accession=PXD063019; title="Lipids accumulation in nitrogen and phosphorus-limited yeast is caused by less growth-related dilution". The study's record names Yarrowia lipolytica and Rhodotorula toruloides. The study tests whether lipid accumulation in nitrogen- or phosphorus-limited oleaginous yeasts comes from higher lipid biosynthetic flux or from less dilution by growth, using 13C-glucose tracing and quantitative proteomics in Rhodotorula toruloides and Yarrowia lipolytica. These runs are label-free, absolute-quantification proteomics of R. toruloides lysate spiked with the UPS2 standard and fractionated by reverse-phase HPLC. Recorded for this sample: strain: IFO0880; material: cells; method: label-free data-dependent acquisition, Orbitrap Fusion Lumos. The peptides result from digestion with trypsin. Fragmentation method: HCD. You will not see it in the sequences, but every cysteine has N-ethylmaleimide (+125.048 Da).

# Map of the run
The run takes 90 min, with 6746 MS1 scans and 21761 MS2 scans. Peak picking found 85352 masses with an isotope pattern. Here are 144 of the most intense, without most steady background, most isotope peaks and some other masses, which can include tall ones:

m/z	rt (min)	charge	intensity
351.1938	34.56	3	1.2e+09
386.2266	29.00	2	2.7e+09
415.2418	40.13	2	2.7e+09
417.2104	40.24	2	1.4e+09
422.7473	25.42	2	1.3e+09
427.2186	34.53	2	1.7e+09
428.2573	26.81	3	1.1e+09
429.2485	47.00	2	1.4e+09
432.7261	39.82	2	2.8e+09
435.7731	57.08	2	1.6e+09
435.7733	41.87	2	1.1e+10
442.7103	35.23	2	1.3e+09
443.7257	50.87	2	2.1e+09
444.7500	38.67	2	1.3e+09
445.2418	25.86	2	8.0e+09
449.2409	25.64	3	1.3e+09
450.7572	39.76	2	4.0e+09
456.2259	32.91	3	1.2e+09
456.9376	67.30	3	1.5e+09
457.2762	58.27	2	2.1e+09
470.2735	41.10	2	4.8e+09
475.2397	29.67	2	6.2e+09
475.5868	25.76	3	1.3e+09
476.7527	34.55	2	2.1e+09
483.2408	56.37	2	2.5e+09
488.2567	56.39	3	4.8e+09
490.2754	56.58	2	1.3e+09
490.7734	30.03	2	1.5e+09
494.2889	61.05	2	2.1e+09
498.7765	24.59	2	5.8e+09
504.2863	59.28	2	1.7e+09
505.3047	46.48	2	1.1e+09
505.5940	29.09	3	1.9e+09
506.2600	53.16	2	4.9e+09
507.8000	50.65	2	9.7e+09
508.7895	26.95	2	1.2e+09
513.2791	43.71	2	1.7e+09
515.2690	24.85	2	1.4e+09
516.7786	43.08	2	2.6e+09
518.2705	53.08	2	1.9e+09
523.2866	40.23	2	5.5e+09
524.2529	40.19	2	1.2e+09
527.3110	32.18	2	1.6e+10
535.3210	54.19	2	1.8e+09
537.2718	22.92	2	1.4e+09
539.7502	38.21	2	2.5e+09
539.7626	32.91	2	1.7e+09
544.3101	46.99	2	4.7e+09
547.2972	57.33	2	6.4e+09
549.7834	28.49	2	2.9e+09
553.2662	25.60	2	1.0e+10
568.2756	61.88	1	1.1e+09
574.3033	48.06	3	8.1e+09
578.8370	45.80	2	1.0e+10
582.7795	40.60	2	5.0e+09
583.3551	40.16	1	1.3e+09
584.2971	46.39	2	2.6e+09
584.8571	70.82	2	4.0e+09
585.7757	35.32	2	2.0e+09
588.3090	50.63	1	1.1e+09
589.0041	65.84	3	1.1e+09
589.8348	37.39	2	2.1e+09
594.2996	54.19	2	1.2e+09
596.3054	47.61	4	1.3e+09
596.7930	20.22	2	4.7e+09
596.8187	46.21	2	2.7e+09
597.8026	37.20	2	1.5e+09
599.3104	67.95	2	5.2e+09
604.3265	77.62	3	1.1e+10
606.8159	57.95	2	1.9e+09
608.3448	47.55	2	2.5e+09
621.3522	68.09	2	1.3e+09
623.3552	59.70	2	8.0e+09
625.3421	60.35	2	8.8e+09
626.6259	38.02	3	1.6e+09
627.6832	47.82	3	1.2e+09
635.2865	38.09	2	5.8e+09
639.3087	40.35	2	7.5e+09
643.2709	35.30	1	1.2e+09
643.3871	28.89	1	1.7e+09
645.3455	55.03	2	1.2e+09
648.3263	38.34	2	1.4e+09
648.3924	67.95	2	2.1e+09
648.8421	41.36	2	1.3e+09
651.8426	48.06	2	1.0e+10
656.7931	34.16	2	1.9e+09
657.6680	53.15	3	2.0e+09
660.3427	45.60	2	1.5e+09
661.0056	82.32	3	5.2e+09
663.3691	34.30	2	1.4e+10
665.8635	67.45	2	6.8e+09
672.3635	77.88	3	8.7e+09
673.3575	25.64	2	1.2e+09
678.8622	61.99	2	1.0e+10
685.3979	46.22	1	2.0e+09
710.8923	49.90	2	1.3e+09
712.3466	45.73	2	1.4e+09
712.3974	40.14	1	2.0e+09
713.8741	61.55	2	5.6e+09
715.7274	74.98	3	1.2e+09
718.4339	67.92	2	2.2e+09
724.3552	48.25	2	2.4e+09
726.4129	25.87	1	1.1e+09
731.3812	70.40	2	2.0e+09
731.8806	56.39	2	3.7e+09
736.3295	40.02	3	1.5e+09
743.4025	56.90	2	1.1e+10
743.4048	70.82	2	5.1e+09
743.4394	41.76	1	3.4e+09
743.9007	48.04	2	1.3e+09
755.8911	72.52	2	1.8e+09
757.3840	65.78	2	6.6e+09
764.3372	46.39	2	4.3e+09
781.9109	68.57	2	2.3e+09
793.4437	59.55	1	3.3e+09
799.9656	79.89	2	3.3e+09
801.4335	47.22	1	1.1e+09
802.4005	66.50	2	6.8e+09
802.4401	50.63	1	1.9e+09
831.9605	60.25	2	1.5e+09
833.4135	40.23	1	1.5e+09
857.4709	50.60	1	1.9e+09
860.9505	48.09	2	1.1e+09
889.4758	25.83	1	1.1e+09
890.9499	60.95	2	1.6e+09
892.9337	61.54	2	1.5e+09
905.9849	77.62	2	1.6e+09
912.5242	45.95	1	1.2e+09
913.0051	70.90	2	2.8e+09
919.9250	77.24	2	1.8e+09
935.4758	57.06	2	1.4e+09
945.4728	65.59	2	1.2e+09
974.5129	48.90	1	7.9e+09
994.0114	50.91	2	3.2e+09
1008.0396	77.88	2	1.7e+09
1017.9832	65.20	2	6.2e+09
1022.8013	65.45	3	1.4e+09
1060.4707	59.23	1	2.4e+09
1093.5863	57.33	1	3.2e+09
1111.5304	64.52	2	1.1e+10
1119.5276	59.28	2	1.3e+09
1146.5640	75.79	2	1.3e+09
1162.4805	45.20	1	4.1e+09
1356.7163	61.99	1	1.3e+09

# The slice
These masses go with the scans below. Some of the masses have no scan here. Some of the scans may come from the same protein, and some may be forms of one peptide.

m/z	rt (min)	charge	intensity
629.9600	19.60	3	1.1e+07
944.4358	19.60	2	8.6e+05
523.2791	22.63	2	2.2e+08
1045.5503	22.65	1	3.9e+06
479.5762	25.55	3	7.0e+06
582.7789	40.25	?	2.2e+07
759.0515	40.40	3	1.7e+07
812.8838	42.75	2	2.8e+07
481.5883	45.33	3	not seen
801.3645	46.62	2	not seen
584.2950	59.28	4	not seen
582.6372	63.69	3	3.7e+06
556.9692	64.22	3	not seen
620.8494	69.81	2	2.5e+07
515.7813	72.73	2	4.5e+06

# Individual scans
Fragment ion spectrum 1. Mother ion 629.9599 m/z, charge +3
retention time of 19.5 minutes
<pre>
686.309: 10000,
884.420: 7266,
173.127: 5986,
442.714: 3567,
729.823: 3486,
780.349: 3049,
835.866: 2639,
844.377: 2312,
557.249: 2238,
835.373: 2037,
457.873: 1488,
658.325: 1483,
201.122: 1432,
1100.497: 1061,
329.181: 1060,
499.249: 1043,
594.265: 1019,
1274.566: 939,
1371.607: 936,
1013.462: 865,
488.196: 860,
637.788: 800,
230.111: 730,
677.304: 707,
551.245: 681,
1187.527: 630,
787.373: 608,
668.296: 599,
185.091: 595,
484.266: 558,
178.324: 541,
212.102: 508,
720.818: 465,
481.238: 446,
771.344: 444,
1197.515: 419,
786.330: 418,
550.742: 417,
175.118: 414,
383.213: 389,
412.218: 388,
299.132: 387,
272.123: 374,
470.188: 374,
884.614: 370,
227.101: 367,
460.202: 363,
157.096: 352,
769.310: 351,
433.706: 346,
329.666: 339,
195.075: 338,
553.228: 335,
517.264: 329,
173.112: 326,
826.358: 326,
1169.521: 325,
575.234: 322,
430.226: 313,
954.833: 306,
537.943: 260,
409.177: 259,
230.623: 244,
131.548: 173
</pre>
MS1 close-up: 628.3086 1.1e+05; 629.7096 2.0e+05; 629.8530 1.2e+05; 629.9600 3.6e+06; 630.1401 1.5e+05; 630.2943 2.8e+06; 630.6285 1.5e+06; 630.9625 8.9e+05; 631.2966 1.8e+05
Best hit: SIQTSPSSSEPESSTAHR - 99%
From: RHTO0S07e07580g1_1 (RHTO0S_07e07580g, A0A061AZK2)
Fragment ions:
- y1, 175.118
- y3, 383.213
- y4, 484.266
- y6, 658.325
- y6++, 329.666
- y7, 787.373
- y8, 884.420
- y8++, 442.714
- y9, 1013.462
- y10, 1100.497
- y11, 1187.527
- y11++, 594.265
- y12, 1274.566
- y12++, 637.788
- y13, 1371.607
- y13++, 686.309
- y14++, 729.823
- y15++, 780.349
- y16++, 844.377
- b2, 201.122
- b3, 329.181
- b4, 430.226
- b5, 517.264
- y8-H2O++, 433.706
- y11-H2O, 1169.521
- y13-H2O++, 677.304
- y14-H2O++, 720.818
- y16-H2O++, 835.373
- y16-NH3++, 835.866
- b4-H2O, 412.218
- b5-H2O, 499.249
- b8-NH3, 771.344
- a2, 173.127
- internal SP-CO, 157.096
- internal SP, 185.091
- internal QT-H2O, 212.102
- internal EP, 227.101
- internal QT, 230.111
- internal SPS, 272.123
- internal PSSSE, 488.196

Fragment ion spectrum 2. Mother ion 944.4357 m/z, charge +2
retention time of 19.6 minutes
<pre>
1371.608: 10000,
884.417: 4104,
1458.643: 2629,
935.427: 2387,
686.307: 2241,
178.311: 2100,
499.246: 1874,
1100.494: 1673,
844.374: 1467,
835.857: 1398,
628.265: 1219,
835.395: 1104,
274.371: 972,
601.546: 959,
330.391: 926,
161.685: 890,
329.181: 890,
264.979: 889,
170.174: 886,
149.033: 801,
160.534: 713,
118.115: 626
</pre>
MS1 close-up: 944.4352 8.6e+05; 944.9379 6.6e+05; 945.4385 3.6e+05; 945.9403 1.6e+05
The same neutral mass as scan 1, at another charge and at about the same time. Recurring here: scan 1's b3, y8, y10, y13, y13++ and y16++.
Best hit: SIQTSPSSSEPESSTAHR - 90%
From: RHTO0S07e07580g1_1 (RHTO0S_07e07580g, A0A061AZK2)
Fragment ions:
- y8, 884.417
- y10, 1100.494
- y13, 1371.608
- y13++, 686.307
- y14, 1458.643
- y16++, 844.374
- b3, 329.181
- y16-NH3++, 835.857
- b5-H2O, 499.246
- p-H2O++, 935.427

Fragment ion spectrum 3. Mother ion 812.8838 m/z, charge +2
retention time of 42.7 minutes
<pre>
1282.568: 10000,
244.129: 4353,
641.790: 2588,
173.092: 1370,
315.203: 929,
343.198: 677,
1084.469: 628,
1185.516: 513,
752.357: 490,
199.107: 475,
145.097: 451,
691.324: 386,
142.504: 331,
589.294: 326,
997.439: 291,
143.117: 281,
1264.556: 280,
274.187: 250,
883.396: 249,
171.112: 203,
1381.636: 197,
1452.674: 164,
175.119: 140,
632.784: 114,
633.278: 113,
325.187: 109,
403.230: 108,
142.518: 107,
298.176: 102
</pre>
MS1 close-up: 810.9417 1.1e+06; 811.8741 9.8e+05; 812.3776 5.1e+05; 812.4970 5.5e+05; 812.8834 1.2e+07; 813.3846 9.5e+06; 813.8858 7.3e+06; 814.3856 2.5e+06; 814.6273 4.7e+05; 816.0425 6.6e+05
Best hit: TAAVPTSNMYGEEVR - 99%
From: Golgi phosphoprotein 3 family protein (Rt10032_c10g4354, A0A511KIX2)
Fragment ions:
- y1, 175.119
- y2, 274.187
- y3, 403.230
- y5, 589.294
- y6, 752.357
- y7, 883.396
- y8, 997.439
- y9, 1084.469
- y10, 1185.516
- y11, 1282.568
- y11++, 641.790
- y12, 1381.636
- y12++, 691.324
- y13, 1452.674
- b2, 173.092
- b3, 244.129
- b4, 343.198
- y11-H2O, 1264.556
- y11-H2O++, 632.784
- y11-NH3++, 633.278
- b4-H2O, 325.187
- a2, 145.097
- a4, 315.203
- internal AV-CO, 143.117
- internal AV, 171.112
- internal PT, 199.107
- internal VPT, 298.176

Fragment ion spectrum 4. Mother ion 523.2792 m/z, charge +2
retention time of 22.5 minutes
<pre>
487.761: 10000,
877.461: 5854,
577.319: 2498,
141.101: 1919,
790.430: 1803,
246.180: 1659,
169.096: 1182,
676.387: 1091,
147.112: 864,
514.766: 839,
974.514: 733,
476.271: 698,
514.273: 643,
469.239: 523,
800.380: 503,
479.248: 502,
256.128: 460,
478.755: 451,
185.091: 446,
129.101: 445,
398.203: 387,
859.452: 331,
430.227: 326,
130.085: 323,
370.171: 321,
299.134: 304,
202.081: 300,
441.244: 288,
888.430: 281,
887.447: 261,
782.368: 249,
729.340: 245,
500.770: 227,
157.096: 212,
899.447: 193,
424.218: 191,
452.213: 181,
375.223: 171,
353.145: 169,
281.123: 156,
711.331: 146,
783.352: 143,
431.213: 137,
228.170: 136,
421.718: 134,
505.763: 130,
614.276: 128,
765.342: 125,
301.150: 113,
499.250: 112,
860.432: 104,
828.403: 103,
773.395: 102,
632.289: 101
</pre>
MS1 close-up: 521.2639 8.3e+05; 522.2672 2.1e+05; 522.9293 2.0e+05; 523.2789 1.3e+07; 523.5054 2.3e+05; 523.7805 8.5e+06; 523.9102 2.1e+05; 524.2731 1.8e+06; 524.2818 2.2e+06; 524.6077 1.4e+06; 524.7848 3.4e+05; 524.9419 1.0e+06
Best hit: AAANLETEVK - 99%
From: RHTO0S05e01200g1_1 (RHTO0S_05e01200g, A0A061AY33)
Fragment ions:
- y1, 147.112
- y2, 246.180
- y3, 375.223
- y4, 476.271
- y9, 974.514
- y9++, 487.761
- b5, 441.244
- b8, 800.380
- b9, 899.447
- y1-H2O, 129.101
- y1-NH3, 130.085
- y2-H2O, 228.170
- y9-H2O++, 478.755
- y9-NH3++, 479.248
- b5-NH3, 424.218
- b8-H2O, 782.368
- b8-NH3, 783.352
- p-H2O++, 514.273
- p-NH3++, 514.766

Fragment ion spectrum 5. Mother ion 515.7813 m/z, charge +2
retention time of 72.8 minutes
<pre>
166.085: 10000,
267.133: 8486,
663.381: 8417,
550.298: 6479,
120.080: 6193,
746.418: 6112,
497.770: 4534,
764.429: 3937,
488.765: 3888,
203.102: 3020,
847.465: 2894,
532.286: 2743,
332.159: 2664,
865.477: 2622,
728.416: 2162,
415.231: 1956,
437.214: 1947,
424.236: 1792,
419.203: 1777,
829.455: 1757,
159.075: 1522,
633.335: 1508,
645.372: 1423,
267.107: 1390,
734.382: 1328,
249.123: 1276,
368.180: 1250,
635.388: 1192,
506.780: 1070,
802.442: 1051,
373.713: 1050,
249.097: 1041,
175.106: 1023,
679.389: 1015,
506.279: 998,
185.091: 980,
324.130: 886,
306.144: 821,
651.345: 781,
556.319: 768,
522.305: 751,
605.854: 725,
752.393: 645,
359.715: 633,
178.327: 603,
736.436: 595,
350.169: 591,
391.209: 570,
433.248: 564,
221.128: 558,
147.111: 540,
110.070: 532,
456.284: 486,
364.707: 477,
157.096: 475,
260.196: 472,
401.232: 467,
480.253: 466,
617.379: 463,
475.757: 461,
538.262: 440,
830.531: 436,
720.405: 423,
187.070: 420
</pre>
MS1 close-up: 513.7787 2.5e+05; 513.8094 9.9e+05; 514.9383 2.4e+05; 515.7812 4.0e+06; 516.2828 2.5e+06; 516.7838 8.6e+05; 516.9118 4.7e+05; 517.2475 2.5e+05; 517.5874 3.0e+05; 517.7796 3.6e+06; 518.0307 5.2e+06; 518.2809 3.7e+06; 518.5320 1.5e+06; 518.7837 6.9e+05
Best hit: EHGLLITTF - 99%
From: RHTO0S07e07580g1_1 (RHTO0S_07e07580g, A0A061AZK2)
Fragment ions:
- y1, 166.085
- y2, 267.133
- y3, 368.180
- b2, 267.107
- b3, 324.130
- b4, 437.214
- b5, 550.298
- b6, 663.381
- b7, 764.429
- b8, 865.477
- y2-H2O, 249.123
- y3-H2O, 350.169
- b2-H2O, 249.097
- b4-H2O, 419.203
- b5-H2O, 532.286
- b6-H2O, 645.372
- b7-H2O, 746.418
- b7-H2O++, 373.713
- b8-H2O, 847.465
- b8-H2O++, 424.236
- a5, 522.305
- a6, 635.388
- a7, 736.436
- p-H2O++, 506.780
- internal TT-CO, 175.106
- internal TT-H2O, 185.091
- internal TT, 203.102
- immonium H, 110.070
- immonium F, 120.080

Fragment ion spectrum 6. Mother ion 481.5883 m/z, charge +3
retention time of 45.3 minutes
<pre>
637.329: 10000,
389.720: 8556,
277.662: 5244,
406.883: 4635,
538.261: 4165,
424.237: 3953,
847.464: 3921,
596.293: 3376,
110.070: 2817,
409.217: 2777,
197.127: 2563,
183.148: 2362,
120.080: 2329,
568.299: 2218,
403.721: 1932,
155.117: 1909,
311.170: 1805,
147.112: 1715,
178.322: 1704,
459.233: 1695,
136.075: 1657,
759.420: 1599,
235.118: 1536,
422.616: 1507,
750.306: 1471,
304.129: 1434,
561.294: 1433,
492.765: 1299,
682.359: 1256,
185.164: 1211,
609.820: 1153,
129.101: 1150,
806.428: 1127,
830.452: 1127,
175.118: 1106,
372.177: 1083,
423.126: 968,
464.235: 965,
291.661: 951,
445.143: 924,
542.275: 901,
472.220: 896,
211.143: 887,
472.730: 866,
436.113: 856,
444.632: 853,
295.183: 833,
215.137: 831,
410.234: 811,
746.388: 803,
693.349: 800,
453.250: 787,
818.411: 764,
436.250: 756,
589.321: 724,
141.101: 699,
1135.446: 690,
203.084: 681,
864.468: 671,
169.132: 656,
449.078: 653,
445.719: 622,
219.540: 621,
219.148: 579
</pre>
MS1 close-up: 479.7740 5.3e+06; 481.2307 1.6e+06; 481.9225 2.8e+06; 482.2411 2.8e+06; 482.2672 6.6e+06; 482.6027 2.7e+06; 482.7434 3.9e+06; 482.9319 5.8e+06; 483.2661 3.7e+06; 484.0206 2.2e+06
Best hit: (-17.03)-QLPHHPIVEYAR - 99%
From: Fucosyltransferase (FGENESH: predicted gene_14.193, A0A0K3CQ40)
Fragment ions:
- y1, 175.118
- y3, 409.217
- y4, 538.261
- y5, 637.329
- y7, 847.464
- y7++, 424.237
- y8++, 492.765
- y9++, 561.294
- y10++, 609.820
- y10+++, 406.883
- b4, 459.233
- b5, 596.293
- b6, 693.349
- b7, 806.428
- b7++, 403.721
- b8++, 453.250
- a2, 197.127
- a5, 568.299
- internal LP-CO, 183.148
- internal LP, 211.143
- internal PH, 235.118
- internal PHH, 372.177
- immonium H, 110.070
- immonium Y, 136.075

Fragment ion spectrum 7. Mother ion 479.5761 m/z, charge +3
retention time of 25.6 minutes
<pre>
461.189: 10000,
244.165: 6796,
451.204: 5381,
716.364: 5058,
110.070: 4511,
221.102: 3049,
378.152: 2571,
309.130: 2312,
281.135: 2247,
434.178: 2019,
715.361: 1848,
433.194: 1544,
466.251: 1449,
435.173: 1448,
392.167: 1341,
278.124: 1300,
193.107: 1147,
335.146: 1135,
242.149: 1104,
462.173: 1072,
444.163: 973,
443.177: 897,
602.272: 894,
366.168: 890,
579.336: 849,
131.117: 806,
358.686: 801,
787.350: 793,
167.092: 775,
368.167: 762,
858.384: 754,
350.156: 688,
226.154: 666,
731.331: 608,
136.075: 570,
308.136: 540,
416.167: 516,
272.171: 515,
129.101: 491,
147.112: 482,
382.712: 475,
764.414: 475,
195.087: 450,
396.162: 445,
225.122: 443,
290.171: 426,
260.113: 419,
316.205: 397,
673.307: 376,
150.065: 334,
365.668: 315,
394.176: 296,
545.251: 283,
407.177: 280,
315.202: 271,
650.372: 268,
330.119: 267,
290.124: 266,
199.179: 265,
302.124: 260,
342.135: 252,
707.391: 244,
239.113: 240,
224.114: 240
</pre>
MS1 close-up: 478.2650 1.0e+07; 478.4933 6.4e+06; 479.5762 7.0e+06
Best hit: KAHEAIGAYYDAK - 85%; other - 15%
From: BY PROTMAP: gi|472588149|gb|EMS25621.1| NAD dependent oxidoreductase [Rhodosporidium toruloides NP11] gi|647395935|emb|CDR37846.1| RHTO0S03e00276g1_1 [Rhodosporidium toruloides] (FGENESH: predicted gene_8.43, A0A0K3CI78)
Fragment ions:
- y1, 147.112
- y3++, 167.092
- y6++, 365.668
- y7, 787.350
- b6, 650.372
- b7, 707.391
- y1-H2O, 129.101
- immonium H, 110.070
- immonium Y, 136.075

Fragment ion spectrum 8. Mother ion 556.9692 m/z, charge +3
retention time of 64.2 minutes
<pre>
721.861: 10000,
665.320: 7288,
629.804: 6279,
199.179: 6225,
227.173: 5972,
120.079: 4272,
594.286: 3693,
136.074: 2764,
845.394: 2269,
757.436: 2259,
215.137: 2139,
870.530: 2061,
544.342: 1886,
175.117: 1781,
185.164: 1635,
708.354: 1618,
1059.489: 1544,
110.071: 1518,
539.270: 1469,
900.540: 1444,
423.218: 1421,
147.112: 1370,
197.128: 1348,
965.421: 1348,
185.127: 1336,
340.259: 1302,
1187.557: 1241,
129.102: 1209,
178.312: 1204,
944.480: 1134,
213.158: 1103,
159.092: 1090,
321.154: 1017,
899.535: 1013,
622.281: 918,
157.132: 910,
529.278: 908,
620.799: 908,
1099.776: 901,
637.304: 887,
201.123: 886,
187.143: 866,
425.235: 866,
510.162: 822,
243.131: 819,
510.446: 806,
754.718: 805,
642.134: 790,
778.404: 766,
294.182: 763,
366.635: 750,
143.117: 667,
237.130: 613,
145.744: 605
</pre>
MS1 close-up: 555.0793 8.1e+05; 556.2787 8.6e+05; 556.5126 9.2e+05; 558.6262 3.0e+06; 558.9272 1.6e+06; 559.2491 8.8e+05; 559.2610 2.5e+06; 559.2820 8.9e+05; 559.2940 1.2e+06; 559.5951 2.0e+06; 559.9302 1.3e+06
Best hit: ILLAAGADVHAVDEFK - 99%
From: RHTO0S07e07580g1_1 (RHTO0S_07e07580g, A0A061AZK2)
Fragment ions:
- y1, 147.112
- y2, 294.182
- y3, 423.218
- y5, 637.304
- y6, 708.354
- y7, 845.394
- y8, 944.480
- y9, 1059.489
- y11, 1187.557
- y11++, 594.286
- y12++, 629.804
- y13++, 665.320
- y14++, 721.861
- y15++, 778.404
- b2, 227.173
- b3, 340.259
- y1-H2O, 129.102
- y12-H2O++, 620.799
- a2, 199.179
- internal LA-CO, 157.132
- internal LA, 185.127
- immonium H, 110.071
- immonium F, 120.079

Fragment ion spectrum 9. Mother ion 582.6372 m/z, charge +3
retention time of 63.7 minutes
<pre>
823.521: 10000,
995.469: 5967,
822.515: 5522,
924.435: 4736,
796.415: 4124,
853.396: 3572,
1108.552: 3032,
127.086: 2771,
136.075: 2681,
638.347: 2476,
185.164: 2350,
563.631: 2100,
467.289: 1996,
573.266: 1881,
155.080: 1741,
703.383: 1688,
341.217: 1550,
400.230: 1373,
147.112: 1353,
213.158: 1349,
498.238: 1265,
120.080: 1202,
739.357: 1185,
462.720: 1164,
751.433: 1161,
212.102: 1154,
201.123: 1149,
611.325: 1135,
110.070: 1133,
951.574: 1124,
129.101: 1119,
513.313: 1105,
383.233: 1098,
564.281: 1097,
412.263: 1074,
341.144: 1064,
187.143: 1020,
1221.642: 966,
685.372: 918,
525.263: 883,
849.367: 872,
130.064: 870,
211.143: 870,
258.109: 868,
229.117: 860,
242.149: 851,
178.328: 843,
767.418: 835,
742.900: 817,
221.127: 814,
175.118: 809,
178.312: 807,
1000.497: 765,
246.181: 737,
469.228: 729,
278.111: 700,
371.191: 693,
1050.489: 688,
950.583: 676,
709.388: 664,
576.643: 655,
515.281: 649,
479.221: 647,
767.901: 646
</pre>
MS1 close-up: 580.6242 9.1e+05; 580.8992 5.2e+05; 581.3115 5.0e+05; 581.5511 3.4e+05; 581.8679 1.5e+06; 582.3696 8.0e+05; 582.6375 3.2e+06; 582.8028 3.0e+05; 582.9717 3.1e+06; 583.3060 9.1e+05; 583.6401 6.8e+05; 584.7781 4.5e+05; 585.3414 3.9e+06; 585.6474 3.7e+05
Best hit: GPGEALLLAANCQHVK - 99%
From: BY PROTMAP: gi|472583685|gb|EMS21309.1| glutamyl-trna synthetase [Rhodosporidium toruloides NP11] gi|647403271|emb|CDR49413.1| RHTO0S26e01222g1_1 [Rhodosporidium toruloides] (FGENESH: predicted gene_4.176, A0A0K3C9V1)
Fragment ions:
- y1, 147.112
- y2, 246.181
- y3, 383.233
- y5, 739.357
- y6, 853.396
- y7, 924.435
- y7++, 462.720
- y8, 995.469
- y8++, 498.238
- y9, 1108.552
- y10, 1221.642
- y10++, 611.325
- y12++, 703.383
- y13++, 767.901
- y14++, 796.415
- y15+++, 563.631
- b2, 155.080
- b3, 212.102
- b4, 341.144
- b6, 525.263
- b7, 638.347
- b8, 751.433
- y1-H2O, 129.101
- a2, 127.086
- internal GEA, 258.109
- internal GEAL, 371.191
- immonium H, 110.070
Probable co-eluting peptide: VLQPLVLGPAR (2+, m/z 581.87): y1 175.118, b2 213.158, b3 341.217, y4 400.230, y5 513.313, y8 822.515

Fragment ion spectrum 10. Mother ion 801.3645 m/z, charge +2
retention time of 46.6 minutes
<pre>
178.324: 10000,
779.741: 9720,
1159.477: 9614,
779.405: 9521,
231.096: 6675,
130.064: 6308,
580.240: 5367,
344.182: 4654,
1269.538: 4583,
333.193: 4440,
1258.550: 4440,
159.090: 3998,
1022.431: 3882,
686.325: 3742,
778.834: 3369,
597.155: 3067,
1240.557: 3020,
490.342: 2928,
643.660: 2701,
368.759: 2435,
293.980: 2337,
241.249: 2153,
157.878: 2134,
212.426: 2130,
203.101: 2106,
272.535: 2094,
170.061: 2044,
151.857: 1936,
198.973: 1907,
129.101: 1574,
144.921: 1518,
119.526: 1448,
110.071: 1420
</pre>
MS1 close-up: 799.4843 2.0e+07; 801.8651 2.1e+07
Best hit: unidentified

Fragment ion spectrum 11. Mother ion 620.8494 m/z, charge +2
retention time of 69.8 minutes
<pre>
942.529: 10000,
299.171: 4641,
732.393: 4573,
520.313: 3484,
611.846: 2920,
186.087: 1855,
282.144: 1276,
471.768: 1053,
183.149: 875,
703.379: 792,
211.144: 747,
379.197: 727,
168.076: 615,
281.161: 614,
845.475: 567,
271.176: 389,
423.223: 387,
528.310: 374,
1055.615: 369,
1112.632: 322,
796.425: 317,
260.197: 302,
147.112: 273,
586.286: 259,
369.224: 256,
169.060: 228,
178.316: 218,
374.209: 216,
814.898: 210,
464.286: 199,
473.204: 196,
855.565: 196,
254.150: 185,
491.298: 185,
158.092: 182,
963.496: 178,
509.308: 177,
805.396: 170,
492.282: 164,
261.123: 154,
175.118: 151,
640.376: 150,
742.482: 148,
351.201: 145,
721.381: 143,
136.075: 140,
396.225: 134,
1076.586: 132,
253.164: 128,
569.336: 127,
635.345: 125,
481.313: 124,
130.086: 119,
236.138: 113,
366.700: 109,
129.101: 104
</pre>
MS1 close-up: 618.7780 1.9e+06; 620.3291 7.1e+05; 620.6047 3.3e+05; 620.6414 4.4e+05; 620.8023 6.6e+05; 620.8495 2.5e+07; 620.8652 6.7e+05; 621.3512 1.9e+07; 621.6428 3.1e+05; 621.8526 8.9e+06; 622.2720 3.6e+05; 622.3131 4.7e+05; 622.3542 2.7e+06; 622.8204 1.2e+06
Best hit: QGLPLPDPYLK - 99%
From: PAN2-PAN3 deadenylation complex catalytic subunit PAN2 (PAN2, A0A061AKQ8)
Fragment ions:
- y1, 147.112
- y2, 260.197
- y4, 520.313
- y5, 635.345
- y6, 732.393
- y6++, 366.700
- y7, 845.475
- y8, 942.529
- y8++, 471.768
- y9, 1055.615
- y9++, 528.310
- y10, 1112.632
- b2, 186.087
- b3, 299.171
- b4, 396.225
- b5, 509.308
- b7, 721.381
- y1-H2O, 129.101
- y1-NH3, 130.086
- b2-H2O, 168.076
- b2-NH3, 169.060
- b3-H2O, 281.161
- b3-NH3, 282.144
- b4-NH3, 379.197
- b5-H2O, 491.298
- b5-NH3, 492.282
- b7-H2O, 703.379
- b9-H2O, 963.496
- b10-H2O, 1076.586
- a2, 158.092
- a3, 271.176
- a5, 481.313
- p-H2O++, 611.846
- internal LP-CO, 183.149
- internal LP, 211.144
- internal PY, 261.123
- internal PYL, 374.209
- internal PLPD, 423.223
- internal PDPY, 473.204
- internal PDPYL, 586.286
- immonium Y, 136.075

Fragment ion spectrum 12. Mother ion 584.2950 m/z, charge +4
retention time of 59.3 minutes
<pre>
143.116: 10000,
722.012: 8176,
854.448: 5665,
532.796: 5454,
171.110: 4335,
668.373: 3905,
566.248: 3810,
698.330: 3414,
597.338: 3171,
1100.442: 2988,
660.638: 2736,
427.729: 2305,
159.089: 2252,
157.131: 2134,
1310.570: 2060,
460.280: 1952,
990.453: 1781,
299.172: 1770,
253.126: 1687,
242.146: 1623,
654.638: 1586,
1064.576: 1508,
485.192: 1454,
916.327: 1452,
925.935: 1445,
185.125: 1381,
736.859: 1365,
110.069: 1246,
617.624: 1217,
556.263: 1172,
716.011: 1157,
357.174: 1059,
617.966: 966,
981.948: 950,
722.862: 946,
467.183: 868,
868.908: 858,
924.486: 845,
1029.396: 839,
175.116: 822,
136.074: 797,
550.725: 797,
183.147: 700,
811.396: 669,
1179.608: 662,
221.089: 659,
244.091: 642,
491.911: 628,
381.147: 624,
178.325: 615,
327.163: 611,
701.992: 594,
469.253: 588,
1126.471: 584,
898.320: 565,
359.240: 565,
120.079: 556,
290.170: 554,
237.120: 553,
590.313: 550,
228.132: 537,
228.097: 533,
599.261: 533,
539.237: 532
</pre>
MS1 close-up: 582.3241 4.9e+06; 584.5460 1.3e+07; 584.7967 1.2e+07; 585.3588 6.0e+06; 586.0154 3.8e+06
Best hit: AVALENYEHQDPIWAHTAIR - 99%
From: RHTO0S10e06854g1_1 (RHTO0S_10e06854g, A0A061B755)
Fragment ions:
- y1, 175.116
- y4, 460.280
- y5, 597.338
- y5++, 299.172
- y6, 668.373
- y7, 854.448
- y7++, 427.729
- y9, 1064.576
- y9++, 532.796
- y10, 1179.608
- y10++, 590.313
- y12++, 722.862
- y14++, 868.908
- y15++, 925.935
- y15+++, 617.624
- y16++, 990.453
- y16+++, 660.638
- y17+++, 698.330
- y18+++, 722.012
- b2, 171.110
- b3, 242.146
- y5-H2O++, 290.170
- y16-NH3++, 981.948
- a2, 143.116
- internal AL-CO, 157.131
- internal AL, 185.125
- internal EN, 244.091
- internal LEN, 357.174
- internal HQD, 381.147
- immonium H, 110.069
- immonium Y, 136.074
- immonium W, 159.089

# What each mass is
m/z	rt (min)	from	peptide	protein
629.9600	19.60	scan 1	SIQTSPSSSEPESSTAHR	RHTO0S07e07580g1_1 (A0A061AZK2)
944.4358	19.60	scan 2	SIQTSPSSSEPESSTAHR	RHTO0S07e07580g1_1 (A0A061AZK2)
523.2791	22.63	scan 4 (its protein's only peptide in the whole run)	AAANLETEVK	RHTO0S05e01200g1_1 (A0A061AY33) (rests on one peptide)
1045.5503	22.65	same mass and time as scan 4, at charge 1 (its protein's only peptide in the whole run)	AAANLETEVK	RHTO0S05e01200g1_1 (A0A061AY33) (rests on one peptide)
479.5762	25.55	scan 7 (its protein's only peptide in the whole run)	KAHEAIGAYYDAK	BY PROTMAP: gi|472588149|gb|EMS25621.1| NAD dependent oxidoreductase [Rhodosporidium toruloides NP11] gi|647395935|emb|CDR37846.1| RHTO0S03e00276g1_1 [Rhodosporidium toruloides] (A0A0K3CI78) (rests on one peptide)
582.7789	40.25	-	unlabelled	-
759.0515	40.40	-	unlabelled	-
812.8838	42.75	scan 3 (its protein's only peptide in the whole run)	TAAVPTSNMYGEEVR	Golgi phosphoprotein 3 family protein (A0A511KIX2) (rests on one peptide)
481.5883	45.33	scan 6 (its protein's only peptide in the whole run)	(-17.03)-QLPHHPIVEYAR	Fucosyltransferase (A0A0K3CQ40) (rests on one peptide)
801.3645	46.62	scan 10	unlabelled	-
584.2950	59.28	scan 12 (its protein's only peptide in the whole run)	AVALENYEHQDPIWAHTAIR	RHTO0S10e06854g1_1 (A0A061B755) (rests on one peptide)
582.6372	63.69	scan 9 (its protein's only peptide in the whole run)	GPGEALLLAANCQHVK	BY PROTMAP: gi|472583685|gb|EMS21309.1| glutamyl-trna synthetase [Rhodosporidium toruloides NP11] gi|647403271|emb|CDR49413.1| RHTO0S26e01222g1_1 [Rhodosporidium toruloides] (A0A0K3C9V1) (rests on one peptide)
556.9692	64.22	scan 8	ILLAAGADVHAVDEFK	RHTO0S07e07580g1_1 (A0A061AZK2)
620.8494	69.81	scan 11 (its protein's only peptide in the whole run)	QGLPLPDPYLK	PAN2 (rests on one peptide)
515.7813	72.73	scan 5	EHGLLITTF	RHTO0S07e07580g1_1 (A0A061AZK2)

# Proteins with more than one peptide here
- Scans 1, 2, 5 and 8: 3 peptides of RHTO0S07e07580g1_1 (RHTO0S_07e07580g, A0A061AZK2). These scans cover residues 571-586, 979-996 and 1097-1105 of its 1137 residues.